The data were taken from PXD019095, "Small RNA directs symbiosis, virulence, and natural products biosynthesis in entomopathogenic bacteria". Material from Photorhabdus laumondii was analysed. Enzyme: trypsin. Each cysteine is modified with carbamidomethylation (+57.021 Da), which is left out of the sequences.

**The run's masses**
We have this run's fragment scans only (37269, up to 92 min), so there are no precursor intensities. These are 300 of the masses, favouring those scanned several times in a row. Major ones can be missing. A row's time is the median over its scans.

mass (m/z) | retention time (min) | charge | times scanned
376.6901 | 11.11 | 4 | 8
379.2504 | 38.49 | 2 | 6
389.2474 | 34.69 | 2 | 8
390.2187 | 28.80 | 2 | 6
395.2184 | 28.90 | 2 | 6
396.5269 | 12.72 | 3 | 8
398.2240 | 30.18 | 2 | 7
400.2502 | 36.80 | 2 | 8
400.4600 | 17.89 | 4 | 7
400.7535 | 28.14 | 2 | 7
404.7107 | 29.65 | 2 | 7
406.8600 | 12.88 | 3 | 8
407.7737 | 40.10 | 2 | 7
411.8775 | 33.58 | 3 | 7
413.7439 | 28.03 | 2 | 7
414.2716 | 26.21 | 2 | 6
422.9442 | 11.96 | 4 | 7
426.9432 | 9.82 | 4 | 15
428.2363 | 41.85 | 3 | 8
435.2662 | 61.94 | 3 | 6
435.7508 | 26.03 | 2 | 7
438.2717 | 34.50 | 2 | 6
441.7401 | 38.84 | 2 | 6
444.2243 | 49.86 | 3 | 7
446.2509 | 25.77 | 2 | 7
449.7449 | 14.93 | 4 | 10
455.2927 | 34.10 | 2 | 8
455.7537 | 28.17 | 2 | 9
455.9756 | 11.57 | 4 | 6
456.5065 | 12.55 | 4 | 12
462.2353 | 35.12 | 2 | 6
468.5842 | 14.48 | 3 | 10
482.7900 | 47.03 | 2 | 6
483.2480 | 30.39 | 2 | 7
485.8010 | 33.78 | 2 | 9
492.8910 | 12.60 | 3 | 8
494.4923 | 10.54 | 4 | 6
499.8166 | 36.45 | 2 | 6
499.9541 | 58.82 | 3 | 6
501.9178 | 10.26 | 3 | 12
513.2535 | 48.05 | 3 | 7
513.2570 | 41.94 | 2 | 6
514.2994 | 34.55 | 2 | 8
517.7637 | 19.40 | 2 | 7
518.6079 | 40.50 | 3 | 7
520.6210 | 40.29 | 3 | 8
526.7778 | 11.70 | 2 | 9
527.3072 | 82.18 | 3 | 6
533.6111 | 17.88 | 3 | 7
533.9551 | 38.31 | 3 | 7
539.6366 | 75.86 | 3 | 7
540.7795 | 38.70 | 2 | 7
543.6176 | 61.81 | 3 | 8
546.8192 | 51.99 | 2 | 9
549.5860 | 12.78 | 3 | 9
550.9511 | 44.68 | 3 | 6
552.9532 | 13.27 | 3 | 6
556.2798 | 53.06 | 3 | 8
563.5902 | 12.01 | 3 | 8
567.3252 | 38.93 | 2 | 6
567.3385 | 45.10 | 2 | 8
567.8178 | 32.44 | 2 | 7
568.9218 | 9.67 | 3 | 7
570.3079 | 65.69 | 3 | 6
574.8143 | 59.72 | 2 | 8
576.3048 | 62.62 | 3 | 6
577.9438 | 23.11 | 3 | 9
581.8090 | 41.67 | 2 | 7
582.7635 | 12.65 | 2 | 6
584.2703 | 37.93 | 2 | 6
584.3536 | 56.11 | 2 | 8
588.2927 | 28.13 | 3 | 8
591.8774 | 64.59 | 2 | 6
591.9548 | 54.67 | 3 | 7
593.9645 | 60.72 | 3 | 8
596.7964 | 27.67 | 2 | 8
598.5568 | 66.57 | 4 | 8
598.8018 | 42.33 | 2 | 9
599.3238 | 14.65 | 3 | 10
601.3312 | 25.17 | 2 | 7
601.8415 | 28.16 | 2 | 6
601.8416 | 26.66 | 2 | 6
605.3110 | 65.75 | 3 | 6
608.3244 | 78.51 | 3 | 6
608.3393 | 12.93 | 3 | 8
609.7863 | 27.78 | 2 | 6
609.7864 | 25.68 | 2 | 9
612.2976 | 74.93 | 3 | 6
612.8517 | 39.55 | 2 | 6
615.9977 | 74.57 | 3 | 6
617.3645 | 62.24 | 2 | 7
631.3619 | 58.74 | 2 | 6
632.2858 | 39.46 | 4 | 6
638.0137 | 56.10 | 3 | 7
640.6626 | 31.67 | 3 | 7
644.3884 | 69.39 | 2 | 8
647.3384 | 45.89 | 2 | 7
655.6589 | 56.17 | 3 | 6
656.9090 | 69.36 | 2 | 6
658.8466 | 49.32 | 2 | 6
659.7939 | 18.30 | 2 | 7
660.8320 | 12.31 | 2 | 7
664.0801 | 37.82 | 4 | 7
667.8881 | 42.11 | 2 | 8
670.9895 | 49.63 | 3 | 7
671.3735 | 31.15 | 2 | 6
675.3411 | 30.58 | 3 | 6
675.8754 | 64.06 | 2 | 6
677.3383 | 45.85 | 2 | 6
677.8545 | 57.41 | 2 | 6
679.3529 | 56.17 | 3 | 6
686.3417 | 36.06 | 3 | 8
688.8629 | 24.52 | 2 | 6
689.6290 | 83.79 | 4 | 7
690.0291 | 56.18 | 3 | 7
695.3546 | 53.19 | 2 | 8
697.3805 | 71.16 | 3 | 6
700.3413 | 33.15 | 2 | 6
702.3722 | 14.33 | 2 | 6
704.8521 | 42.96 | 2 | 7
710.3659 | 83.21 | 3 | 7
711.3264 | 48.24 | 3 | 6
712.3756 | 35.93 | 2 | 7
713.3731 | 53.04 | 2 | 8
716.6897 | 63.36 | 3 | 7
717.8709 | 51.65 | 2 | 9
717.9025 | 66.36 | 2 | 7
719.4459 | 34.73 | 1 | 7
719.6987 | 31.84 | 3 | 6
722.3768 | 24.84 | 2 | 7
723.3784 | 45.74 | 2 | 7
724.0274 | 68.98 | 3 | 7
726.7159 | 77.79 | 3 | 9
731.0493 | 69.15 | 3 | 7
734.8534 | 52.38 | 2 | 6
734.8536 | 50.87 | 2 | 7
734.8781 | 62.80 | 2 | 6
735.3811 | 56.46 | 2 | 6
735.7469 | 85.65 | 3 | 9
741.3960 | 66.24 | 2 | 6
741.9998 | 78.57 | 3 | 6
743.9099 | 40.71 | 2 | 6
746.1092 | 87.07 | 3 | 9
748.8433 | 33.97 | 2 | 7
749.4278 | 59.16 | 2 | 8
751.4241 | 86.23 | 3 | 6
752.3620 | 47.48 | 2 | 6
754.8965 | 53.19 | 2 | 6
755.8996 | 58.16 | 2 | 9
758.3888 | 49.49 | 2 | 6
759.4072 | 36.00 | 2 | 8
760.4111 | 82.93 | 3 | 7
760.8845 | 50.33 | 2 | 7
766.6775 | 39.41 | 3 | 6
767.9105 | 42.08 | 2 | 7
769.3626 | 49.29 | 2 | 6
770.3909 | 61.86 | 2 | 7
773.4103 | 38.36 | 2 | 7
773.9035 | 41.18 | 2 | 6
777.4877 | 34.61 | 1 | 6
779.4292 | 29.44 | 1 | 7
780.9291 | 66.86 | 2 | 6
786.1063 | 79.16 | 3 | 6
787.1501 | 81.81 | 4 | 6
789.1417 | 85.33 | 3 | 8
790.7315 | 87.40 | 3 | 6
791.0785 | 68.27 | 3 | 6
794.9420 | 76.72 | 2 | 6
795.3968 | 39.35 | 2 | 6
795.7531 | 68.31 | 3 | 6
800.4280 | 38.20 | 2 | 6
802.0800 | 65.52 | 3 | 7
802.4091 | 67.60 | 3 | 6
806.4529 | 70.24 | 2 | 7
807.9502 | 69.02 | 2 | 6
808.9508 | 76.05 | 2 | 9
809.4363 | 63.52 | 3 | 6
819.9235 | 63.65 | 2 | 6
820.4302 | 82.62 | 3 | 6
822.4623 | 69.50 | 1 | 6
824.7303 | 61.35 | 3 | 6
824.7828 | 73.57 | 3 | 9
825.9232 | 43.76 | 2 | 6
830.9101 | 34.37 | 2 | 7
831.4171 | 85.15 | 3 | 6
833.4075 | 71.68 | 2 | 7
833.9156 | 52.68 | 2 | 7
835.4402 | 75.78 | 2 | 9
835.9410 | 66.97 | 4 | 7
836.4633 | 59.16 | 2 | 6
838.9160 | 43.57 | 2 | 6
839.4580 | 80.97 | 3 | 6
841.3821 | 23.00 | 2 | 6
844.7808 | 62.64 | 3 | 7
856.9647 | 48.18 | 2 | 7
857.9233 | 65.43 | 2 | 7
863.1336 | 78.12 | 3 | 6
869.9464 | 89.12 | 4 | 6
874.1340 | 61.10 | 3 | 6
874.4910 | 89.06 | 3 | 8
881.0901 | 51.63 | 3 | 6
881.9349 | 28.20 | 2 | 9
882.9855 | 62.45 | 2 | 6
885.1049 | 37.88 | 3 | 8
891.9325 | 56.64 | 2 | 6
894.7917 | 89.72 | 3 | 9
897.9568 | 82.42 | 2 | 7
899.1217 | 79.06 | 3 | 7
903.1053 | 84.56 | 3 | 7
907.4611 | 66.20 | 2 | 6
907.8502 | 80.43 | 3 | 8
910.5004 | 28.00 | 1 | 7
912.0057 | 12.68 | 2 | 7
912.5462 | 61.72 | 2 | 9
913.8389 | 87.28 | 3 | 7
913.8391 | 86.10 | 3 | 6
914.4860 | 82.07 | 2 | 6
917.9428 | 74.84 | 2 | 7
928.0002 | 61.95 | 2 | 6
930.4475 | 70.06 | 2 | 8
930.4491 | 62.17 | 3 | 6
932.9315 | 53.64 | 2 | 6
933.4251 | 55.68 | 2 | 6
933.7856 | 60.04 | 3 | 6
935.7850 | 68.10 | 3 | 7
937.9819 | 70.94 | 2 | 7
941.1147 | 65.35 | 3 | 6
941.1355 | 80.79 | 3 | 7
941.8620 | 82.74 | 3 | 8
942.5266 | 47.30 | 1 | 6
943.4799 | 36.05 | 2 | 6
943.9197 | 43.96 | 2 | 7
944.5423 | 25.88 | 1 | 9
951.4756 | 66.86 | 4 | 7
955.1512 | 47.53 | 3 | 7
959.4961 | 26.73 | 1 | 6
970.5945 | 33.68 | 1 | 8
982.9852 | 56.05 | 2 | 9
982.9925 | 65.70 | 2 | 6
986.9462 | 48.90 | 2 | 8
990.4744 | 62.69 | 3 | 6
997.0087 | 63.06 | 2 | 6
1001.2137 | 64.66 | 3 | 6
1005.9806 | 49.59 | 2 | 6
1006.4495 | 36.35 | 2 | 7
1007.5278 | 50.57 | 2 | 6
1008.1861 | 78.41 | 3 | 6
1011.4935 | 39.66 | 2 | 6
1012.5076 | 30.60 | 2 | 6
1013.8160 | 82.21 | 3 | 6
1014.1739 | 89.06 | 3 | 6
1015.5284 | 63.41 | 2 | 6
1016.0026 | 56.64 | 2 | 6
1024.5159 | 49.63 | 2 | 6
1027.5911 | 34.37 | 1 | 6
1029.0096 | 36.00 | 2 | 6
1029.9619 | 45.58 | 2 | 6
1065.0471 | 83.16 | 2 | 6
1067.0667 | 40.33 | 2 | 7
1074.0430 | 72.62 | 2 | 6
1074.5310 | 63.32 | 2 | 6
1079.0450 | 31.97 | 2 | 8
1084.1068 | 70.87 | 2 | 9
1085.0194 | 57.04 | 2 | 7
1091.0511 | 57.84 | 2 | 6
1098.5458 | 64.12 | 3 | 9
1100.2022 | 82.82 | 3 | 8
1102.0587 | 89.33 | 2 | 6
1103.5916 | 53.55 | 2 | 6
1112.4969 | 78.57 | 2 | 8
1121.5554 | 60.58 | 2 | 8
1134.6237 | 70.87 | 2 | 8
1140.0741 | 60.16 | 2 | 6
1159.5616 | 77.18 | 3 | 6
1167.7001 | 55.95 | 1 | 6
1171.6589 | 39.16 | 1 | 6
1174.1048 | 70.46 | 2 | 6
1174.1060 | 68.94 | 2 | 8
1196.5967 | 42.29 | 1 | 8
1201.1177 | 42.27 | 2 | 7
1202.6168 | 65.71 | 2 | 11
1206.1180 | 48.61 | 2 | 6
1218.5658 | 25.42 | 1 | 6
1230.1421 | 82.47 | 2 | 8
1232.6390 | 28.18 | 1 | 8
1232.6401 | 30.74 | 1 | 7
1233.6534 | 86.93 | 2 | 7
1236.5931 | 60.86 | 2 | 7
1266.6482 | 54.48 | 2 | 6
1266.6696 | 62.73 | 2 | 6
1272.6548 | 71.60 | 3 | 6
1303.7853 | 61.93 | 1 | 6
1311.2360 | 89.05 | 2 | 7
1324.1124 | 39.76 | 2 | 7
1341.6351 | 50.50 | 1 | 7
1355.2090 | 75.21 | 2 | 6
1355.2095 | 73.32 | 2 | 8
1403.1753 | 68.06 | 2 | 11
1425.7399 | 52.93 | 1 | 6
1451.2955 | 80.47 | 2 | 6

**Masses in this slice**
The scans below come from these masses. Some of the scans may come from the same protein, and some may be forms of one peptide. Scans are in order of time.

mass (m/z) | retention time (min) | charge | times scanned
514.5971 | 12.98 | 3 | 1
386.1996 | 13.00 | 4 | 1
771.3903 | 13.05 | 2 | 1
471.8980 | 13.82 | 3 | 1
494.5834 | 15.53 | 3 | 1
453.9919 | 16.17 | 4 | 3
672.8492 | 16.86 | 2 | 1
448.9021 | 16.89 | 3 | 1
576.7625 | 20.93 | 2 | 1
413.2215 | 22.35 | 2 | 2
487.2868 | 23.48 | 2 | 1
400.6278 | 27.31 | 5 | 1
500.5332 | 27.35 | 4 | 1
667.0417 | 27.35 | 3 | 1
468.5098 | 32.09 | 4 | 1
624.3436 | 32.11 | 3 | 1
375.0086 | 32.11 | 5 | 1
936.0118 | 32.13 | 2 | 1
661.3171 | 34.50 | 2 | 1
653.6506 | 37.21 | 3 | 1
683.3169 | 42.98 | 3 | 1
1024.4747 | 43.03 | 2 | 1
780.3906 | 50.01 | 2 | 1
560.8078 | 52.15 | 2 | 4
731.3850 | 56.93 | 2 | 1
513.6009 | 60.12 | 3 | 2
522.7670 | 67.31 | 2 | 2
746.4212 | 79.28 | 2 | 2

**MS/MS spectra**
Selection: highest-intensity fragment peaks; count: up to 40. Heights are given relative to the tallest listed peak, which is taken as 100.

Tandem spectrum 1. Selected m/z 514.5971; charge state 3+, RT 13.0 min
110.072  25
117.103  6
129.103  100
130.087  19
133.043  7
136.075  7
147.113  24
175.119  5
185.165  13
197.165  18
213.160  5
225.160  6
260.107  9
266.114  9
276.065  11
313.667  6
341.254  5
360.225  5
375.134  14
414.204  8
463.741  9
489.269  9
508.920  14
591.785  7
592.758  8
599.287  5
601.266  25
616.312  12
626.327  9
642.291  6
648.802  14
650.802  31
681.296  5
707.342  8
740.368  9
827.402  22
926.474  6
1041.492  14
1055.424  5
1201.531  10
Proposed peptides:
#1 KIVCDVSNHENVK - 99%
Protein: SDR family oxidoreductase (GPY51_13135, A0A6L9JPQ6)
Matched peaks: 129.103 y1-H2O; 650.802 y11++; 601.266 y10++; 110.072 immonium H; 147.113 y1; 827.402 y7; 130.087 y1-NH3; 648.802 b11++; 375.134 int(VCD); 1041.492 y9; 508.920 prec-NH3+++; 185.165 int(IV-CO); 616.312 b5; 276.065 int(CD); 1201.531 y10; 626.327 y5; 260.107 int(VC); 489.269 y4; 463.741 y8++; 740.368 y6; 707.342 y12++; 592.758 y10-NH3++; 414.204 y7++; 133.043 immonium C(cam); 591.785 b10++; 225.160 b2-NH3; 313.667 y5++; 926.474 y8; 642.291 y11-NH3++; 341.254 b3; 360.225 y3; 599.287 b5-NH3; 213.160 int(IV)

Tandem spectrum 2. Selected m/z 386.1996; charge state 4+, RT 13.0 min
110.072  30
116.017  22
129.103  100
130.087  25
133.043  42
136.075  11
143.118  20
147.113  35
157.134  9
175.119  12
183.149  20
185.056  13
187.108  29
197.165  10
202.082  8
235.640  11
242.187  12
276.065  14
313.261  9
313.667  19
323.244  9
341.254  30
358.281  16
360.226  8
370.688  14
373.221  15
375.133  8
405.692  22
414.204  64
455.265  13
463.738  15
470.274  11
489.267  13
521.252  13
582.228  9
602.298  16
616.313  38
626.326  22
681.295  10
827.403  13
Same neutral mass as scan 1, at another charge and at about the same time. Recurring here: that scan's y1, y3, y4, y5, y5++, y7, y7++ and y8++.
Proposed peptides:
#1 KIVCDVSNHENVK - 99%
Protein: SDR family oxidoreductase (GPY51_13135, A0A6L9JPQ6)
Matched peaks: 129.103 y1-H2O; 414.204 y7++; 133.043 immonium C(cam); 616.313 b5; 147.113 y1; 341.254 b3; 110.072 immonium H; 187.108 int(VS); 130.087 y1-NH3; 405.692 y7-NH3++; 626.326 y5; 313.667 y5++; 463.738 y8++; 370.688 y6++; 276.065 int(CD); 827.403 y7; 521.252 y9++; 489.267 y4; 242.187 b2; 313.261 a3; 323.244 b3-H2O; 360.226 y3; 375.133 int(VCD); 202.082 int(SN)

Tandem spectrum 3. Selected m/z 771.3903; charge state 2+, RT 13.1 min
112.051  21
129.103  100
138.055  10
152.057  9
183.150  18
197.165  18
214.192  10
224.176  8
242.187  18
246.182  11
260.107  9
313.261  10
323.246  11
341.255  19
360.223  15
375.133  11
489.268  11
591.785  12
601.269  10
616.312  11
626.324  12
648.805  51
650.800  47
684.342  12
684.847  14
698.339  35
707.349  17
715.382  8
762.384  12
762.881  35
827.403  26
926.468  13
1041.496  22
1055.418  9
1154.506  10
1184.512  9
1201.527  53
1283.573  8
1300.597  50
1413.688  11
The same neutral mass as scan 2, in a different charge state and at about the same time. Shared peaks include that scan's b2, b3, b5, y3, y4, y5 and y7.
Proposed peptides:
#1 KIVCDVSNHENVK - 99%
Protein: SDR family oxidoreductase (GPY51_13135, A0A6L9JPQ6)
Matched peaks: 129.103 y1-H2O; 1201.527 y10; 648.805 b11++; 1300.597 y11; 650.800 y11++; 762.881 prec-NH3++; 698.339 b12++; 827.403 y7; 1041.496 y9; 341.255 b3; 242.187 b2; 707.349 y12++; 360.223 y3; 926.468 y8; 762.384 prec-H2O++; 626.324 y5; 591.785 b10++; 489.268 y4; 616.312 b5; 246.182 y2; 323.246 b3-H2O; 375.133 int(VCD); 1413.688 y12; 601.269 y10++; 214.192 a2; 313.261 a3; 1184.512 y10-NH3; 260.107 int(VC); 715.382 b6; 1283.573 y11-NH3; 224.176 b2-H2O

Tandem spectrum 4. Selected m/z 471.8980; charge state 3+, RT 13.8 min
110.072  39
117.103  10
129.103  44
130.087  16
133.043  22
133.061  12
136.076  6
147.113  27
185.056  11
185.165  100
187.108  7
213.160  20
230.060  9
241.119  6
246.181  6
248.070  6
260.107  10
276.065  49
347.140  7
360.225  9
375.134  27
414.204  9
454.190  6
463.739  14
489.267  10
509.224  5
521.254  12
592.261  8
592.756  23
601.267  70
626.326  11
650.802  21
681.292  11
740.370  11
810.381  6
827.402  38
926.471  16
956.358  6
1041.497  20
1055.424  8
Relative to scan 3, this peptide measures about 128.09 Da lighter. Recurring here: scan 3's y3, y4, y5, y7, y8, y9, y10++ and y11++. Shifted by that mass: that scan's b3 to 213.160 (b2 here).
Proposed peptides:
#1 IVCDVSNHENVK - 99%
Protein: SDR family oxidoreductase (GPY51_13135, A0A6L9JPQ6)
Matched peaks: 185.165 a2; 601.267 y10++; 276.065 int(CD); 129.103 y1-H2O; 110.072 immonium H; 827.402 y7; 375.134 int(VCD); 147.113 y1; 592.756 y10-NH3++; 133.043 immonium C(cam); 650.802 y11++; 213.160 b2; 1041.497 y9; 926.471 y8; 130.087 y1-NH3; 463.739 y8++; 521.254 y9++; 626.326 y5; 740.370 y6; 260.107 int(VC); 489.267 y4; 360.225 y3; 414.204 y7++; 592.261 y10-H2O++; 187.108 int(VS); 810.381 y7-NH3; 248.070 int(CD-CO); 246.181 y2

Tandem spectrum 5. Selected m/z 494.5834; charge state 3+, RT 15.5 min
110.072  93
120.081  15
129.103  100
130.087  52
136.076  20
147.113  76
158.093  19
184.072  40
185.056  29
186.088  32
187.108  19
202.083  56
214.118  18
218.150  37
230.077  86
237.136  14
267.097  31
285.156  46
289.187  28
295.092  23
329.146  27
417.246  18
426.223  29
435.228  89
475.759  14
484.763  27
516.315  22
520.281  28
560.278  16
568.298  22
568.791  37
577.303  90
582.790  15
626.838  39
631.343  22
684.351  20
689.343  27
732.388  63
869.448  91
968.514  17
Proposed peptides: none found

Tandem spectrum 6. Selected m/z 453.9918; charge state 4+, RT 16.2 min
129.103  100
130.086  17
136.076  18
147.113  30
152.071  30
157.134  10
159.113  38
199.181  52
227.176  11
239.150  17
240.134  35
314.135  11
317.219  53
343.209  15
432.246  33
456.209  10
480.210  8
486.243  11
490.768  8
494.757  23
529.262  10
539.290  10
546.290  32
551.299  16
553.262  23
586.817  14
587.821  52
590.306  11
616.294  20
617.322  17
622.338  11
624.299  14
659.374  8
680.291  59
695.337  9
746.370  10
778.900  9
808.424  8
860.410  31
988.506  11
Proposed peptides: unidentified

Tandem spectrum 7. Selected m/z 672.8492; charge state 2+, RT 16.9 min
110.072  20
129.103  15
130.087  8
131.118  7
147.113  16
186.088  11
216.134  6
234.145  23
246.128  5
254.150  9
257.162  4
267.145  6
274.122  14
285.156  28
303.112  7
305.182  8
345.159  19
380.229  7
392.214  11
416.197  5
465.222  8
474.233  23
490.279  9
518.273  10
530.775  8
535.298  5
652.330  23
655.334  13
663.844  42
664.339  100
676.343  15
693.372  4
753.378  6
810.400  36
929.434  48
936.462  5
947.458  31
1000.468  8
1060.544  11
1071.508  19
Proposed peptides:
#1 QGVIHGTPYSASK - 99%
Protein: SDR family oxidoreductase (GPY51_13135, A0A6L9JPQ6)
Matched peaks: 664.339 prec-NH3++; 663.844 prec-H2O++; 810.400 y8; 947.458 y9; 285.156 b3; 234.145 y2; 652.330 y6; 474.233 y9++; 110.072 immonium H; 147.113 y1; 676.343 b7-NH3; 129.103 y1-H2O; 1060.544 y10; 186.088 b2; 392.214 y4; 518.273 b5-NH3; 305.182 y3; 530.775 y10++; 130.087 y1-NH3; 380.229 b4-H2O; 267.145 b3-H2O; 753.378 y7; 216.134 y2-H2O; 936.462 b9-NH3; 535.298 b5; 257.162 a3; 693.372 b7

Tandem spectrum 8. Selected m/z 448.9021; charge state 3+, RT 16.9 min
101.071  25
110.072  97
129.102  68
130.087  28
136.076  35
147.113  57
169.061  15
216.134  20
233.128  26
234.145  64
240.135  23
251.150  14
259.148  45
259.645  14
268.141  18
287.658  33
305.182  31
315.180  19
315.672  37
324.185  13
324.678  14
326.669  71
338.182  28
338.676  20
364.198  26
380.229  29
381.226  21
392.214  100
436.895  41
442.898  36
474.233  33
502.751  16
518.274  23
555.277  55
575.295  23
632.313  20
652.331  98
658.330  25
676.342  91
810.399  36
Same neutral mass as scan 7, at another charge and at about the same time. The peaks in common include that scan's y1, y2, y3, y4, y6, y8 and y9++.
Proposed peptides:
#1 QGVIHGTPYSASK - 99%
Protein: SDR family oxidoreductase (GPY51_13135, A0A6L9JPQ6)
Matched peaks: 392.214 y4; 652.331 y6; 110.072 immonium H; 676.342 b7-NH3; 326.669 y6++; 129.102 y1-H2O; 234.145 y2; 147.113 y1; 555.277 y5; 259.148 b5-H2O++; 810.399 y8; 442.898 prec-H2O+++; 136.076 immonium Y; 474.233 y9++; 287.658 b6-H2O++; 305.182 y3; 380.229 b4-H2O; 338.182 b7-H2O++; 130.087 y1-NH3; 101.071 a1; 518.274 b5-NH3; 575.295 b6-NH3; 216.134 y2-H2O; 338.676 b7-NH3++; 169.061 b2-NH3; 259.645 b5-H2O++ 13C; 251.150 int(IH)

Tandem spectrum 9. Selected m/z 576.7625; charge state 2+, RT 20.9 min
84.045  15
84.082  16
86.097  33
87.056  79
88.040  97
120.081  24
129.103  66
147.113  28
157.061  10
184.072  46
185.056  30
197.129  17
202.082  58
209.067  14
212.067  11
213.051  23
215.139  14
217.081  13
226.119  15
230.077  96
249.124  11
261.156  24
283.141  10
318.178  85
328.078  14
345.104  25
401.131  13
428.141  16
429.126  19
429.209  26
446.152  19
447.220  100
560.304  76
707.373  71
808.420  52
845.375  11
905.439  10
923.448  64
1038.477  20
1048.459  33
Proposed peptides:
#1 NDDTFIEGNK - 99%
Protein: Inclusion body protein (GPY51_18700, A0A6L9JSY0)
Matched peaks: 447.220 y4; 88.040 immonium D; 230.077 b2; 318.178 y3; 87.056 a1; 560.304 y5; 707.373 y6; 129.103 y1-H2O; 923.448 y8; 202.082 a2; 808.420 y7; 86.097 immonium L/I; 147.113 y1; 429.209 y4-H2O; 345.104 b3; 261.156 y2; 120.081 immonium F; 213.051 b2-NH3; 1038.477 y9; 446.152 b4; 429.126 b4-NH3; 428.141 b4-H2O; 84.082 immonium K-NH3; 84.045 immonium E-H2O; 328.078 b3-NH3; 217.081 int(DT); 249.124 int(TF); 212.067 b2-H2O; 905.439 y8-H2O

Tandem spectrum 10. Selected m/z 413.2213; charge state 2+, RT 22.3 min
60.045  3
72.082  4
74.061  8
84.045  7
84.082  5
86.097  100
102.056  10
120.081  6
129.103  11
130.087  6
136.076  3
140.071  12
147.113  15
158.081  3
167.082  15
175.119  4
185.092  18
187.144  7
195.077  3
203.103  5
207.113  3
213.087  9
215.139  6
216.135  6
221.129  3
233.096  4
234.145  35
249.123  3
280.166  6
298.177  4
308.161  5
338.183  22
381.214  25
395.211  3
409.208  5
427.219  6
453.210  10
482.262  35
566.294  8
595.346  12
Proposed peptides:
#1 ETLTFSK - 99%
Protein: Inclusion body protein (GPY51_18700, A0A6L9JSY0)
Matched peaks: 86.097 immonium L/I; 482.262 y4; 234.145 y2; 381.214 y3; 147.113 y1; 595.346 y5; 129.103 y1-H2O; 102.056 a1; 213.087 b2-H2O; 74.061 immonium T; 84.045 immonium E-H2O; 187.144 int(TL-CO); 215.139 int(TL); 216.135 y2-H2O; 130.087 y1-NH3; 120.081 immonium F; 427.219 b4-H2O; 203.103 a2; 84.082 immonium K-NH3; 298.177 y5++; 221.129 int(TF-CO); 60.045 immonium S; 249.123 int(TF)

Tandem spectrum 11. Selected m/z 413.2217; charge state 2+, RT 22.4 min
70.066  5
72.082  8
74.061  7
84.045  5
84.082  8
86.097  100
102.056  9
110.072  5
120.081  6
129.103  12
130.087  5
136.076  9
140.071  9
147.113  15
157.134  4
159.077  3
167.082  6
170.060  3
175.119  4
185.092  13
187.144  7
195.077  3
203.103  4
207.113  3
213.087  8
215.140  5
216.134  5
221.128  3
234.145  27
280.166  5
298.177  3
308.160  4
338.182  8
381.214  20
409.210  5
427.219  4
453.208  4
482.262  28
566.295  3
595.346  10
The same precursor as scan 10 and at about the same time. Recurring here: scan 10's y1, y2, y3, y4, y5 and y5++.
Proposed peptides:
#1 ETLTFSK - 99%
Protein: Inclusion body protein (GPY51_18700, A0A6L9JSY0)
Matched peaks: 86.097 immonium L/I; 482.262 y4; 234.145 y2; 381.214 y3; 147.113 y1; 129.103 y1-H2O; 595.346 y5; 102.056 a1; 84.082 immonium K-NH3; 213.087 b2-H2O; 187.144 int(TL-CO); 74.061 immonium T; 120.081 immonium F; 130.087 y1-NH3; 216.134 y2-H2O; 84.045 immonium E-H2O; 215.140 int(TL); 203.103 a2; 427.219 b4-H2O; 298.177 y5++

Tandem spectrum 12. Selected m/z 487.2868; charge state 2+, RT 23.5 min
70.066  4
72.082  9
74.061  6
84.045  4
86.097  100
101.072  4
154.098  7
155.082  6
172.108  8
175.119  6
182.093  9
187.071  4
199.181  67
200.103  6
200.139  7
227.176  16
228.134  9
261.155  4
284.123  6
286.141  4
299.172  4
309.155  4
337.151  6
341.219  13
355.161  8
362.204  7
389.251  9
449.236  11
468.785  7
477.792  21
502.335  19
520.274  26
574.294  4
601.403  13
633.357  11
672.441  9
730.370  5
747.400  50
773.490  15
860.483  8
Proposed peptides:
#1 IINIASTGGK - 99%
Protein: SDR family oxidoreductase (GPY51_13135, A0A6L9JPQ6)
Matched peaks: 86.097 immonium L/I; 199.181 a2; 747.400 y8; 520.274 y6; 227.176 b2; 341.219 b3; 449.236 y5; 633.357 y7; 228.134 int(IN); 860.483 y9; 200.139 int(IN-CO); 362.204 y4; 74.061 immonium T; 730.370 y8-NH3; 261.155 y3; 299.172 int(NIA)

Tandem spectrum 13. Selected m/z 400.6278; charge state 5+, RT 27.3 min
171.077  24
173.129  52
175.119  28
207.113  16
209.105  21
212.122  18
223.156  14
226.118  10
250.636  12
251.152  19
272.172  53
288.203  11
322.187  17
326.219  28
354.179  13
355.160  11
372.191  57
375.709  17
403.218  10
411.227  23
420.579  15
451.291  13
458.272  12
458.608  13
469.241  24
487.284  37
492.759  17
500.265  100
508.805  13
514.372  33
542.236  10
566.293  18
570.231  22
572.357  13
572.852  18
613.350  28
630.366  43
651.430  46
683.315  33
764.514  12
Proposed peptides:
#1 KNEPASLDKDHIHILLR - 99%
Protein: Inclusion body protein (GPY51_18700, A0A6L9JSY0)
Matched peaks: 372.191 b3; 651.430 y5; 630.366 y10++; 487.284 y12+++; 514.372 y4; 175.119 y1; 326.219 y5++; 469.241 b4; 251.152 int(HI); 572.852 y9++; 420.579 y10+++; 223.156 int(HI-CO); 451.291 y7++; 458.608 y11+++ 13C; 508.805 y8++; 354.179 b3-H2O; 458.272 y11+++; 764.514 y6; 288.203 y2; 355.160 b3-NH3; 226.118 b2-NH3

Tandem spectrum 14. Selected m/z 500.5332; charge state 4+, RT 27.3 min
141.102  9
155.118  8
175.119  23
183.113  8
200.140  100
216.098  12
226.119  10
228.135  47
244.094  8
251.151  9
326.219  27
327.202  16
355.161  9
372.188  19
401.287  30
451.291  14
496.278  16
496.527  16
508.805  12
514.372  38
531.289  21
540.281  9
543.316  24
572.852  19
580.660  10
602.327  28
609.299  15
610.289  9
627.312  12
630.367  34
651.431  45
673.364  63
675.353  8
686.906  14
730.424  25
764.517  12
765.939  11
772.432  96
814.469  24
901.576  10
Same neutral mass as scan 13, at another charge and at about the same time. Recurring here: that scan's y4, y5, y5++, y6, y7++, y8++, y9++ and y10++.
Proposed peptides:
#1 KNEPASLDKDHIHILLR - 99%
Protein: Inclusion body protein (GPY51_18700, A0A6L9JSY0)
Matched peaks: 651.431 y5; 514.372 y4; 630.367 y10++; 401.287 y3; 326.219 y5++; 730.424 y12++; 543.316 y14+++; 814.469 y14++; 175.119 y1; 572.852 y9++; 372.188 b3; 496.527 prec-NH3++++ 13C; 496.278 prec-NH3++++; 609.299 b6-H2O; 451.291 y7++; 686.906 y11++; 508.805 y8++; 627.312 b6; 216.098 int(NE-CO); 764.517 y6; 765.939 y13++; 226.119 b2-NH3; 901.576 y7; 355.161 b3-NH3; 540.281 b5; 251.151 int(HI); 610.289 b6-NH3; 244.094 int(NE)

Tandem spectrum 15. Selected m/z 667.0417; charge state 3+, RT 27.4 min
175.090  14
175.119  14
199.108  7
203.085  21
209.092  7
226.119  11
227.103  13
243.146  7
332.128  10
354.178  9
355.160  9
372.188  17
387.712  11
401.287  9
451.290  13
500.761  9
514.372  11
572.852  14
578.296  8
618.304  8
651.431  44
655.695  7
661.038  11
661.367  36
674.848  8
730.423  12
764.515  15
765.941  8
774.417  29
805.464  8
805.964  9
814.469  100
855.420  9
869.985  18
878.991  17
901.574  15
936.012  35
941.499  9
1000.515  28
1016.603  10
Same neutral mass as scan 14, in a different charge state and at about the same time. Recurring here: scan 14's y5, y6, y7, y7++, y9++, y12++, y13++ and y14++.
Proposed peptides:
#1 KNEPASLDKDHIHILLR - 99%
Protein: Inclusion body protein (GPY51_18700, A0A6L9JSY0)
Matched peaks: 814.469 y14++; 651.431 y5; 661.367 prec-NH3+++; 936.012 y16++; 869.985 y15-H2O++; 878.991 y15++; 372.188 b3; 901.574 y7; 764.515 y6; 572.852 y9++; 175.119 y1; 451.290 y7++; 227.103 int(EP); 730.423 y12++; 514.372 y4; 226.119 b2-NH3; 661.038 prec-H2O+++; 1016.603 y8; 355.160 b3-NH3; 401.287 y3; 354.178 b3-H2O; 805.964 y14-H2O++ 13C; 855.420 b8; 765.941 y13++; 805.464 y14-H2O++; 674.848 b12++; 618.304 b11++; 243.146 b2; 199.108 int(EP-CO); 209.092 int(EP-H2O)
Another precursor seems to contribute: MAEPEPVASAAMK [z=2] - 203.085 b2; 332.128 b3; 578.296 y6; 774.417 y8; 1000.515 y10

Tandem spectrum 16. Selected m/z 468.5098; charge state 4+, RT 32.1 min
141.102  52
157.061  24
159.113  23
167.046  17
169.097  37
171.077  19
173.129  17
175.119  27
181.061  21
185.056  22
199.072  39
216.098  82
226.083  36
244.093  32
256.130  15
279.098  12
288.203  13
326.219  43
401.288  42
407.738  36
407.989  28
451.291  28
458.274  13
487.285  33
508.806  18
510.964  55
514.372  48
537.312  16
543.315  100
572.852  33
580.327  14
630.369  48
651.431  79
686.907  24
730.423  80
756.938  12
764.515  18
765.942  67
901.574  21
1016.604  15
Against scan 13, this peptide measures about 128.09 Da lighter. Recurring here: scan 13's y5++, y6, y7++, y8++, y9++, y10++, y11+++ and y12+++. Shifted by that mass: scan 13's b3 to 244.093 (b2 here).
Proposed peptides:
#1 NEPASLDKDHIHILLR - 99%
Protein: Inclusion body protein (GPY51_18700, A0A6L9JSY0)
Matched peaks: 543.315 y14+++; 216.098 a2; 730.423 y12++; 651.431 y5; 765.942 y13++; 510.964 y13+++; 141.102 int(PA-CO); 630.369 y10++; 514.372 y4; 326.219 y5++; 401.288 y3; 169.097 int(PA); 226.083 b2-H2O; 407.738 y14++++; 572.852 y9++; 487.285 y12+++; 244.093 b2; 407.989 y14++++ 13C; 451.291 y7++; 175.119 y1; 686.907 y11++; 901.574 y7; 508.806 y8++; 764.515 y6; 256.130 int(PAS); 1016.604 y8; 458.274 y11+++; 288.203 y2; 756.938 y13-H2O++

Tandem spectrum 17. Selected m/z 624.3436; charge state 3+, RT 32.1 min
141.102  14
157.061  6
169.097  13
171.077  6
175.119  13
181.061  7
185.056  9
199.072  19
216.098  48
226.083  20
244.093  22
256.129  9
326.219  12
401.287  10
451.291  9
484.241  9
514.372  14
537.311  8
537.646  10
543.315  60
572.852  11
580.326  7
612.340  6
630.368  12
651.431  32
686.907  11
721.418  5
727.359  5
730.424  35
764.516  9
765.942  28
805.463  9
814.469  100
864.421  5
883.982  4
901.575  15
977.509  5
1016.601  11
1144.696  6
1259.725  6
Same neutral mass as scan 16, at another charge and at about the same time. The peaks in common include that scan's y7++, y8, y9++, y10++, y11++, y12++, y13++ and y14+++.
Proposed peptides:
#1 NEPASLDKDHIHILLR - 99%
Protein: Inclusion body protein (GPY51_18700, A0A6L9JSY0)
Matched peaks: 814.469 y14++; 543.315 y14+++; 216.098 a2; 730.424 y12++; 651.431 y5; 765.942 y13++; 244.093 b2; 226.083 b2-H2O; 901.575 y7; 514.372 y4; 141.102 int(PA-CO); 175.119 y1; 169.097 int(PA); 326.219 y5++; 630.368 y10++; 1016.601 y8; 572.852 y9++; 686.907 y11++; 401.287 y3; 256.129 int(PAS); 805.463 y14-H2O++; 484.241 int(PASLD); 451.291 y7++; 764.516 y6; 1144.696 y9; 1259.725 y10; 612.340 int(PASLDK); 727.359 b13-NH3++; 721.418 y12-H2O++

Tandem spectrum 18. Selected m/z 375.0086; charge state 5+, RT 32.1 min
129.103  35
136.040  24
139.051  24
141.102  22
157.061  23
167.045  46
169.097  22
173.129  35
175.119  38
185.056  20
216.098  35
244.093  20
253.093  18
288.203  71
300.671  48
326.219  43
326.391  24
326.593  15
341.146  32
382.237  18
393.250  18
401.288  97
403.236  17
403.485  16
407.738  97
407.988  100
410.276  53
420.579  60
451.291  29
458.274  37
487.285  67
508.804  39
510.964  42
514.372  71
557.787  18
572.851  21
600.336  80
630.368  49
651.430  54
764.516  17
Same neutral mass as scan 17, in a different charge state and at about the same time. Recurring here: that scan's y3, y4, y5, y5++, y6, y7++, y9++ and y10++.
Proposed peptides:
#1 NEPASLDKDHIHILLR - 99%
Protein: Inclusion body protein (GPY51_18700, A0A6L9JSY0)
Matched peaks: 401.288 y3; 288.203 y2; 514.372 y4; 487.285 y12+++; 420.579 y10+++; 651.430 y5; 630.368 y10++; 326.219 y5++; 510.964 y13+++; 508.804 y8++; 175.119 y1; 458.274 y11+++; 216.098 a2; 341.146 b3; 451.291 y7++; 326.391 y14^5; 141.102 int(PA-CO); 169.097 int(PA); 572.851 y9++; 244.093 b2; 253.093 int(DH); 382.237 y9+++; 764.516 y6; 326.593 y14^5 13C

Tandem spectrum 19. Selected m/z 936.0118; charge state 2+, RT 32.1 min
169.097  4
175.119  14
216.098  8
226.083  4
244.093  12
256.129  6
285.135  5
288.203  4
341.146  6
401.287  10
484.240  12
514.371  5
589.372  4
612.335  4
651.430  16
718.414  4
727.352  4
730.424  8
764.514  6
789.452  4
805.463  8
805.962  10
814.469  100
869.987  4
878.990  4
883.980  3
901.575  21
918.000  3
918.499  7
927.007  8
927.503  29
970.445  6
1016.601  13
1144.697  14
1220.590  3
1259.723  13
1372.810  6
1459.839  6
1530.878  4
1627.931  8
Same neutral mass as scan 17, at another charge and at about the same time. The peaks in common include that scan's y5, y6, y7, y8, y9, y10, y12++ and y14++.
Proposed peptides:
#1 NEPASLDKDHIHILLR - 99%
Protein: Inclusion body protein (GPY51_18700, A0A6L9JSY0)
Matched peaks: 814.469 y14++; 927.503 prec-NH3++; 901.575 y7; 651.430 y5; 175.119 y1; 1144.697 y9; 1259.723 y10; 1016.601 y8; 244.093 b2; 484.240 int(PASLD); 401.287 y3; 805.962 y14-NH3++; 805.463 y14-H2O++; 1627.931 y14; 730.424 y12++; 216.098 a2; 927.007 prec-H2O++; 764.514 y6; 970.445 b9; 256.129 int(PAS); 1459.839 y12; 341.146 b3; 1372.810 y11; 514.371 y4; 226.083 b2-H2O; 869.987 y15-H2O++; 288.203 y2; 1530.878 y13; 878.990 y15++; 612.335 int(PASLDK); 169.097 int(PA); 1220.590 b11

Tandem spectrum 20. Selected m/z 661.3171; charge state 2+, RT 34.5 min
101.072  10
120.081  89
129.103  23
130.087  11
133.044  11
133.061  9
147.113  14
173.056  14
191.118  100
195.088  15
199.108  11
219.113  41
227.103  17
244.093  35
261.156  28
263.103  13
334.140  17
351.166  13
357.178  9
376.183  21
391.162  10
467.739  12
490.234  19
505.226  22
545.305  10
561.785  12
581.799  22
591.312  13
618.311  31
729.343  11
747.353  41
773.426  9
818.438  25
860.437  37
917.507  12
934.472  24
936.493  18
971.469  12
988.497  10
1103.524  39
Proposed peptides:
#1 AFDQLELEDNK - 99%
Protein: SDR family oxidoreductase (GPY51_13135, A0A6L9JPQ6)
Matched peaks: 191.118 a2; 120.081 immonium F; 219.113 b2; 747.353 y6; 1103.524 y9; 860.437 y7; 244.093 int(DQ); 618.311 y5; 261.156 y2; 129.103 y1-H2O; 505.226 y4; 376.183 y3; 334.140 b3; 147.113 y1; 263.103 int(FD); 971.469 y8-NH3; 729.343 y6-H2O; 130.087 y1-NH3; 391.162 int(FDQ); 101.072 immonium Q; 988.497 y8; 357.178 int(DQL)

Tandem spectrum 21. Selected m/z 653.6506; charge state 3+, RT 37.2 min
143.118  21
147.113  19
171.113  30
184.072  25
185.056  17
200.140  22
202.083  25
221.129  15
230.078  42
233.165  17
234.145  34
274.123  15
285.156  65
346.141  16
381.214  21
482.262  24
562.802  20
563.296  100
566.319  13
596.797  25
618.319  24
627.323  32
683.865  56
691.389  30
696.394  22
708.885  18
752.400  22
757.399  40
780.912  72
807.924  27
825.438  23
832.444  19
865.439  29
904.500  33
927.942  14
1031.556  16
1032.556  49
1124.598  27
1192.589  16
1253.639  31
Relative to scan 9, this peptide measures about 806.42 Da heavier. Shared peaks include scan 9's b2 and y1. Shifted by that mass: scan 9's y3 to 1124.598 (y10 here), y4 to 1253.639 (y11 here).
Proposed peptides:
#1 NDDTFIEGNKETLTFSK - 99%
Protein: Inclusion body protein (GPY51_18700, A0A6L9JSY0)
Matched peaks: 683.865 y12++; 230.078 b2; 757.399 y13++; 234.145 y2; 627.323 y11++; 1253.639 y11; 865.439 y15++; 807.924 y14++; 1124.598 y10; 202.083 a2; 482.262 y4; 618.319 y11-H2O++; 825.438 y7; 696.394 y6; 381.214 y3; 562.802 y10++; 147.113 y1
Another precursor seems to contribute: VANLGSLGDQVNVKPGYAR [z=3] - 171.113 b2; 285.156 b3; 563.296 y5; 691.389 y6; 904.500 y8

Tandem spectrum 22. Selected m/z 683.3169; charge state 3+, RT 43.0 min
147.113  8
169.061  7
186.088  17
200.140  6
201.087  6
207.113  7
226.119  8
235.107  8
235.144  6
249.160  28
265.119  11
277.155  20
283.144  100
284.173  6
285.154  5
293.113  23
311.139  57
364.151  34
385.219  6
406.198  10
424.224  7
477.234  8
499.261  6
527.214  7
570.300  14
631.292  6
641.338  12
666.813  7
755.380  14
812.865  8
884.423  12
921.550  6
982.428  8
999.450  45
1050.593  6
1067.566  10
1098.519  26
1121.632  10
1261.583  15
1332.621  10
Proposed peptides:
#1 FYIYEAYVDENAANTHK - 99%
Protein: (4S)-4-hydroxy-5-phosphonooxypentane-2,3-dione isomerase (lsrG, Q7N2D5)
Matched peaks: 283.144 a2; 311.139 b2; 999.450 y9; 364.151 int(YEA); 249.160 int(YI-CO); 1098.519 y10; 293.113 int(YE); 277.155 int(YI); 186.088 int(NA); 1261.583 y11; 755.380 y7; 570.300 y5; 884.423 y8; 641.338 y6; 265.119 int(YE-CO); 1332.621 y12; 406.198 int(IYE); 235.107 int(AY); 982.428 y9-NH3; 477.234 int(IYEA); 147.113 y1; 812.865 y14++; 666.813 y12++; 207.113 int(AY-CO); 527.214 int(YEAY); 424.224 b3; 284.173 y2; 385.219 y3; 499.261 y4; 631.292 y11++; 201.087 int(EA)

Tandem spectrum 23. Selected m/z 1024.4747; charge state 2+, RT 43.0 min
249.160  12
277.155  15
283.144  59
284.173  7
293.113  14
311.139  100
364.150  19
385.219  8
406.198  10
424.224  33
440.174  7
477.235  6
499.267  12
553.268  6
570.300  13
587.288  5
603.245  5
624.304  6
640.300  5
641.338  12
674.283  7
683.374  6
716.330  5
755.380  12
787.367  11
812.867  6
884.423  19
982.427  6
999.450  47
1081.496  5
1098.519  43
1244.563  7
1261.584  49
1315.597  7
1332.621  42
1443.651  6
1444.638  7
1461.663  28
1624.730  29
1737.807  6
The same neutral mass as scan 22, at another charge and at about the same time. The peaks in common include scan 22's y6, y7, y8, y9, y10, y11, y12 and y14++.
Proposed peptides:
#1 FYIYEAYVDENAANTHK - 99%
Protein: (4S)-4-hydroxy-5-phosphonooxypentane-2,3-dione isomerase (lsrG, Q7N2D5)
Matched peaks: 311.139 b2; 283.144 a2; 1261.584 y11; 999.450 y9; 1098.519 y10; 1332.621 y12; 424.224 b3; 1624.730 y14; 1461.663 y13; 884.423 y8; 364.150 int(YEA); 277.155 int(YI); 293.113 int(YE); 570.300 y5; 249.160 int(YI-CO); 755.380 y7; 641.338 y6; 499.267 y4; 787.367 b6; 406.198 int(IYE); 385.219 y3; 284.173 y2; 1315.597 y12-NH3; 1244.563 y11-NH3; 1444.638 y13-NH3; 982.427 y9-NH3; 1737.807 y15; 812.867 y14++; 1443.651 y13-H2O; 477.235 int(IYEA); 716.330 b5; 1081.496 y10-NH3; 587.288 b4

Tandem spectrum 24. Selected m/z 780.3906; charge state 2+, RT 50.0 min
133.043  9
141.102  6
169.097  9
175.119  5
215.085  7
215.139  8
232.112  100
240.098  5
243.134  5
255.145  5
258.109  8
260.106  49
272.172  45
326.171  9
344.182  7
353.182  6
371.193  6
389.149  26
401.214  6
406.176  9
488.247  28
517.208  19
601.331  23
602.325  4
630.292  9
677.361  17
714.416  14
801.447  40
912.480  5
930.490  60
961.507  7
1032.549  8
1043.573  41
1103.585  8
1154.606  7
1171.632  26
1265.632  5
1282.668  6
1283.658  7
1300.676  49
Proposed peptides:
#1 CVEQLESLISEPR - 99%
Protein: (4S)-4-hydroxy-5-phosphonooxypentane-2,3-dione isomerase (lsrG, Q7N2D5)
Matched peaks: 232.112 a2; 930.490 y8; 260.106 b2; 1300.676 y11; 272.172 y2; 1043.573 y9; 801.447 y7; 488.247 y4; 389.149 b3; 1171.632 y10; 601.331 y5; 517.208 b4; 714.416 y6; 133.043 a1; 630.292 b5; 258.109 int(EQ); 1154.606 y10-NH3; 1283.658 y11-NH3; 1282.668 y11-H2O; 401.214 y3; 353.182 int(EQL-H2O); 371.193 int(EQL); 240.098 int(EQ-H2O); 255.145 y2-NH3; 175.119 y1; 912.480 y8-H2O; 602.325 y5 13C
Another precursor seems to contribute: EITIAAANVPAFSAGK [z=2] - 243.134 b2; 344.182 b3; 677.361 y7; 961.507 y10; 1032.549 y11; 1103.585 y12

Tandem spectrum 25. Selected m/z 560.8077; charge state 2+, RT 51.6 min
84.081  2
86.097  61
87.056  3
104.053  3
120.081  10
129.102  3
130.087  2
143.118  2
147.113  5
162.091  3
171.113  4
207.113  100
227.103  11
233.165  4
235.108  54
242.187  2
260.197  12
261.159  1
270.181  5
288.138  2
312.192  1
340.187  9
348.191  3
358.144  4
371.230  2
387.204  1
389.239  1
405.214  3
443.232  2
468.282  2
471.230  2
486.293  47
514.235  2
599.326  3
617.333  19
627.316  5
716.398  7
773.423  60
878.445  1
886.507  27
Proposed peptides:
#1 SFIGVMPEIK - 99%
Protein: (4S)-4-hydroxy-5-phosphonooxypentane-2,3-dione isomerase (lsrG, Q7N2D5)
Matched peaks: 207.113 a2; 86.097 immonium L/I; 773.423 y7; 235.108 b2; 486.293 y4; 886.507 y8; 617.333 y5; 260.197 y2; 227.103 int(PE); 120.081 immonium F; 340.187 int(PEI); 716.398 y6; 147.113 y1; 270.181 int(IGV); 358.144 int(MPE); 171.113 int(IG); 233.165 int(FI-CO); 405.214 b4; 129.102 y1-H2O; 104.053 immonium M; 348.191 b3; 599.326 y5-H2O; 471.230 int(MPEI); 468.282 y4-H2O; 130.087 y1-NH3; 84.081 immonium K-NH3; 288.138 int(GVM); 242.187 y2-H2O; 371.230 y3-H2O; 143.118 int(IG-CO); 389.239 y3; 261.159 int(FI)

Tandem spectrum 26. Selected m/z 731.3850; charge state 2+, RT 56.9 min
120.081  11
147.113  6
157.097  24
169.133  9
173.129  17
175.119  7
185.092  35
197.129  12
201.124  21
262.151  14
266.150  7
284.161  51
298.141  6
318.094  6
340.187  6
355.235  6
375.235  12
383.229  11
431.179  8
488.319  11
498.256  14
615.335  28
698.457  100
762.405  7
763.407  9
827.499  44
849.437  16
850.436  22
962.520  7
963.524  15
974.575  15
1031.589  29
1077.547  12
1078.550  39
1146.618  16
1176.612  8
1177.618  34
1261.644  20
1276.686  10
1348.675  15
Proposed peptides:
#1 LSDDGFEPILLSR - 99%
Protein: SDR family oxidoreductase (GPY51_13135, A0A6L9JPQ6)
Matched peaks: 698.457 y6; 827.499 y7; 1031.589 y9; 201.124 b2; 1261.644 y11; 173.129 a2; 1146.618 y10; 974.575 y8; 1348.675 y12; 262.151 y2; 375.235 y3; 488.319 y4; 120.081 immonium F; 431.179 b4; 175.119 y1; 298.141 b3-H2O; 318.094 int(SDD); 340.187 int(EPI)
Another precursor seems to contribute: SPVVDISFPEIEK [z=2] - 147.113 y1; 185.092 b2; 284.161 b3; 383.229 b4; 498.256 b5; 615.335 y5; 762.405 y6; 849.437 y7; 962.520 y8; 1077.547 y9; 1176.612 y10

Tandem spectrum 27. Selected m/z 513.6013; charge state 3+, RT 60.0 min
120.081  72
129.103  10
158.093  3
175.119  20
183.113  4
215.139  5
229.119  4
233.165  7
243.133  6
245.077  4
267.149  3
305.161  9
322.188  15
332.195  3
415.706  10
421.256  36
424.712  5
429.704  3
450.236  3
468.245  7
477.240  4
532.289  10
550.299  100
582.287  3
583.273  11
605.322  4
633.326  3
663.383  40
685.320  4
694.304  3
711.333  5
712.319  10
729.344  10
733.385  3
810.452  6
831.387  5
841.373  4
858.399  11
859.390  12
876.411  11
Proposed peptides:
#1 QDKLDEFIEVFR - 99%
Protein: (4S)-4-hydroxy-5-phosphonooxypentane-2,3-dione isomerase (lsrG, Q7N2D5)
Matched peaks: 550.299 y4; 120.081 immonium F; 663.383 y5; 421.256 y3; 175.119 y1; 322.188 y2; 859.390 b7-NH3; 876.411 b7; 583.273 b5-NH3; 858.399 b7-H2O; 729.344 b6; 532.289 y4-H2O; 712.319 b6-NH3; 305.161 y2-NH3; 468.245 b4-NH3; 810.452 y6; 243.133 int(IE); 711.333 b6-H2O; 215.139 int(IE-CO); 229.119 int(LD); 245.077 int(DE); 332.195 y5++; 582.287 b5-H2O; 429.704 b7-H2O++; 158.093 y1-NH3

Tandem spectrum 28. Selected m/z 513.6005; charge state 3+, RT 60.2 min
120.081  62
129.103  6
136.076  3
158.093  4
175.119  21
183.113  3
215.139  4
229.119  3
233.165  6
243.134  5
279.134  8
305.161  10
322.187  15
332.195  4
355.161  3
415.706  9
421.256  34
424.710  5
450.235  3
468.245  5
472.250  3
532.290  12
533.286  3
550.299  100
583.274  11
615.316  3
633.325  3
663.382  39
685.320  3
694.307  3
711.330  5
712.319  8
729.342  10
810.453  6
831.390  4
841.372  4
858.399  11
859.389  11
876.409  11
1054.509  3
The same precursor as scan 27 and at about the same time. Shared peaks include that scan's b7, y1, y2, y3, y4, y5, y5++ and y6.
Proposed peptides:
#1 QDKLDEFIEVFR - 99%
Protein: (4S)-4-hydroxy-5-phosphonooxypentane-2,3-dione isomerase (lsrG, Q7N2D5)
Matched peaks: 550.299 y4; 120.081 immonium F; 663.382 y5; 421.256 y3; 175.119 y1; 322.187 y2; 532.290 y4-H2O; 876.409 b7; 859.389 b7-NH3; 858.399 b7-H2O; 583.274 b5-NH3; 729.342 b6; 305.161 y2-NH3; 712.319 b6-NH3; 810.453 y6; 243.134 int(IE); 711.330 b6-H2O; 468.245 b4-NH3; 215.139 int(IE-CO); 158.093 y1-NH3; 332.195 y5++; 229.119 int(LD); 355.161 b3-NH3; 533.286 y4-H2O 13C

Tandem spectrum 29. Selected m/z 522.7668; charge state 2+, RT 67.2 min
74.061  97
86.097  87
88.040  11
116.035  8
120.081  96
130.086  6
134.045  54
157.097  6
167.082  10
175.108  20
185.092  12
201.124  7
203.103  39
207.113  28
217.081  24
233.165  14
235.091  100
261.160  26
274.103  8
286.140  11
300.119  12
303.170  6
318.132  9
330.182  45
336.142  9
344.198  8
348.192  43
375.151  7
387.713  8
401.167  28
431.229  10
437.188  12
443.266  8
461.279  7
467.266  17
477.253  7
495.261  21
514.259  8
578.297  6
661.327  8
Proposed peptides:
#1 FSLFITTTD - 99%
Protein: Inclusion body protein (GPY51_18700, A0A6L9JSY0)
Matched peaks: 235.091 y2; 74.061 immonium T; 120.081 immonium F; 86.097 immonium L/I; 134.045 y1; 330.182 b3-H2O; 348.192 b3; 203.103 int(TT); 207.113 a2; 261.160 int(LF); 217.081 y2-H2O; 495.261 b4; 175.108 int(TT-CO); 467.266 a4; 233.165 int(LF-CO); 185.092 int(TT-H2O); 437.188 y4; 88.040 immonium D; 318.132 y3-H2O; 336.142 y3; 116.035 y1-H2O; 461.279 int(SLFI); 201.124 int(SL); 477.253 b4-H2O

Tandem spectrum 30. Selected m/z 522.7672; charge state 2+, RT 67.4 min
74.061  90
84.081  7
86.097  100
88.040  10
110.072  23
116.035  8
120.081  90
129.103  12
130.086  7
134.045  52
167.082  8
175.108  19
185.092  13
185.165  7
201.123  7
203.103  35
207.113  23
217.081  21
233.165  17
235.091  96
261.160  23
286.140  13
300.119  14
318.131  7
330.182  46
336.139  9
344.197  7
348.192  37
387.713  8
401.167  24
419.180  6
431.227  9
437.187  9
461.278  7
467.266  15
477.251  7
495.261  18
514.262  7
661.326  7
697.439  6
The same precursor as scan 29 and at about the same time. Recurring here: scan 29's b3, b4, y1, y2, y3 and y4.
Proposed peptides:
#1 FSLFITTTD - 99%
Protein: Inclusion body protein (GPY51_18700, A0A6L9JSY0)
Matched peaks: 86.097 immonium L/I; 235.091 y2; 120.081 immonium F; 74.061 immonium T; 134.045 y1; 330.182 b3-H2O; 348.192 b3; 203.103 int(TT); 207.113 a2; 261.160 int(LF); 217.081 y2-H2O; 175.108 int(TT-CO); 495.261 b4; 233.165 int(LF-CO); 467.266 a4; 185.092 int(TT-H2O); 88.040 immonium D; 437.187 y4; 336.139 y3; 116.035 y1-H2O; 318.131 y3-H2O; 201.123 int(SL); 461.278 int(SLFI); 477.251 b4-H2O; 419.180 y4-H2O

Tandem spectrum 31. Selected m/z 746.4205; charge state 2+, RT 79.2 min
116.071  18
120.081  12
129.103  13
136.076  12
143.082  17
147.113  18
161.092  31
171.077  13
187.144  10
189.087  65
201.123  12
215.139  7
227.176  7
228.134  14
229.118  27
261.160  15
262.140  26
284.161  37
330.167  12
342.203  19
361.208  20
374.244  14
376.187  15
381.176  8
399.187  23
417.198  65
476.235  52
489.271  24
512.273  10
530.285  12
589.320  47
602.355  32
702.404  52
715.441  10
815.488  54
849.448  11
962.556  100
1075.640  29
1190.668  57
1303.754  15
Proposed peptides:
#1 STIDIFLLLDVDK - 99%
Protein: Inclusion body protein (GPY51_18700, A0A6L9JSY0)
Matched peaks: 962.556 y8; 417.198 b4; 189.087 b2; 1190.668 y10; 815.488 y7; 702.404 y6; 476.235 y4; 589.320 y5; 284.161 b3-H2O; 161.092 a2; 1075.640 y9; 229.118 int(ID); 262.140 y2; 489.271 int(IDIF); 399.187 b4-H2O; 361.208 y3; 342.203 int(IDI); 147.113 y1; 261.160 int(IF); 1303.754 y11; 376.187 int(DIF); 374.244 int(IFL); 129.103 y1-H2O; 171.077 b2-H2O; 120.081 immonium F; 330.167 int(TID); 201.123 int(ID-CO); 530.285 b5; 512.273 b5-H2O; 187.144 int(TI-CO); 215.139 int(TI); 227.176 int(LL)

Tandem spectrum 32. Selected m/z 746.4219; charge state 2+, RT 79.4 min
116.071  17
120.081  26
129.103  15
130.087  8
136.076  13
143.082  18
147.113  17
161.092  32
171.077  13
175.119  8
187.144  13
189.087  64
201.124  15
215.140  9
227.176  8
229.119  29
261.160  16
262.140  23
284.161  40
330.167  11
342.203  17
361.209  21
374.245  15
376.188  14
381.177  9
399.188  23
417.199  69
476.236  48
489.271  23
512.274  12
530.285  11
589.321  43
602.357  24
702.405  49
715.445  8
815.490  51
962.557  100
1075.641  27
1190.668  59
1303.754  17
The same precursor as scan 31 and at about the same time. The peaks in common include that scan's y4, y5, y6, y7, y8, y9, y10 and y11.
Proposed peptides:
#1 STIDIFLLLDVDK - 99%
Protein: Inclusion body protein (GPY51_18700, A0A6L9JSY0)
Matched peaks: 962.557 y8; 417.199 b4; 189.087 b2; 1190.668 y10; 815.490 y7; 702.405 y6; 476.236 y4; 589.321 y5; 284.161 b3-H2O; 161.092 a2; 229.119 int(ID); 1075.641 y9; 120.081 immonium F; 489.271 int(IDIF); 399.188 b4-H2O; 262.140 y2; 361.209 y3; 342.203 int(IDI); 1303.754 y11; 147.113 y1; 261.160 int(IF); 129.103 y1-H2O; 374.245 int(IFL); 201.124 int(ID-CO); 376.188 int(DIF); 171.077 b2-H2O; 187.144 int(TI-CO); 512.274 b5-H2O; 530.285 b5; 330.167 int(TID); 215.140 int(TI); 227.176 int(LL); 130.087 y1-NH3

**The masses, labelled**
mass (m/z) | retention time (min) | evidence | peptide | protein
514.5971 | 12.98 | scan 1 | KIVCDVSNHENVK | SDR family oxidoreductase (A0A6L9JPQ6)
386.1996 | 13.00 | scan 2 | KIVCDVSNHENVK | SDR family oxidoreductase (A0A6L9JPQ6)
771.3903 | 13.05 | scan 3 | KIVCDVSNHENVK | SDR family oxidoreductase (A0A6L9JPQ6)
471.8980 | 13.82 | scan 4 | IVCDVSNHENVK | SDR family oxidoreductase (A0A6L9JPQ6)
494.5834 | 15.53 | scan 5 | unassigned | -
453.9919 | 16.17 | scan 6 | unassigned | -
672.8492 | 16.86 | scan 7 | QGVIHGTPYSASK | SDR family oxidoreductase (A0A6L9JPQ6)
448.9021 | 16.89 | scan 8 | QGVIHGTPYSASK | SDR family oxidoreductase (A0A6L9JPQ6)
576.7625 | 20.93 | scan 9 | NDDTFIEGNK | Inclusion body protein (A0A6L9JSY0)
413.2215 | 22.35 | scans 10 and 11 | ETLTFSK | Inclusion body protein (A0A6L9JSY0)
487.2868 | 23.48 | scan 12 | IINIASTGGK | SDR family oxidoreductase (A0A6L9JPQ6)
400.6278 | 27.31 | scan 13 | KNEPASLDKDHIHILLR | Inclusion body protein (A0A6L9JSY0)
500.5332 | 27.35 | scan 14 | KNEPASLDKDHIHILLR | Inclusion body protein (A0A6L9JSY0)
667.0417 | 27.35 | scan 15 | KNEPASLDKDHIHILLR | Inclusion body protein (A0A6L9JSY0)
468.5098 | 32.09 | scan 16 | NEPASLDKDHIHILLR | Inclusion body protein (A0A6L9JSY0)
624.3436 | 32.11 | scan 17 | NEPASLDKDHIHILLR | Inclusion body protein (A0A6L9JSY0)
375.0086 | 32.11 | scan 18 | NEPASLDKDHIHILLR | Inclusion body protein (A0A6L9JSY0)
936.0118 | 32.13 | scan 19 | NEPASLDKDHIHILLR | Inclusion body protein (A0A6L9JSY0)
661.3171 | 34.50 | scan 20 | AFDQLELEDNK | SDR family oxidoreductase (A0A6L9JPQ6)
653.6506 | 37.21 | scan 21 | NDDTFIEGNKETLTFSK | Inclusion body protein (A0A6L9JSY0)
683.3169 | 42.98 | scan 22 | FYIYEAYVDENAANTHK | lsrG
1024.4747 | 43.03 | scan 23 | FYIYEAYVDENAANTHK | lsrG
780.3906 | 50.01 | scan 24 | CVEQLESLISEPR | lsrG
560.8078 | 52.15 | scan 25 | SFIGVMPEIK | lsrG
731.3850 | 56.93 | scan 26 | LSDDGFEPILLSR | SDR family oxidoreductase (A0A6L9JPQ6)
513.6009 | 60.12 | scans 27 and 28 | QDKLDEFIEVFR | lsrG
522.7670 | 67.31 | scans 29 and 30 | FSLFITTTD | Inclusion body protein (A0A6L9JSY0)
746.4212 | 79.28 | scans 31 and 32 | STIDIFLLLDVDK | Inclusion body protein (A0A6L9JSY0)

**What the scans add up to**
- Scans 1, 2, 3, 4, 7, 8, 12, 20 and 26: 6 peptides of SDR family oxidoreductase (GPY51_13135, A0A6L9JPQ6). These scans cover residues 21-33, 56-68, 70-80 and 134-156 of its 258 residues.
- Scans 9, 10, 11, 13, 14, 15, 16, 17, 18, 19, 21, 29, 30, 31 and 32: 7 peptides of Inclusion body protein (GPY51_18700, A0A6L9JSY0). These scans cover residues 2-14, 25-58 and 167-175 of its 175 residues.
- Scans 22, 23, 24, 25, 27 and 28: 4 peptides of (4S)-4-hydroxy-5-phosphonooxypentane-2,3-dione isomerase (lsrG, Q7N2D5). These scans cover residues 12-23, 50-66, 74-86 and 90-99 of its 99 residues.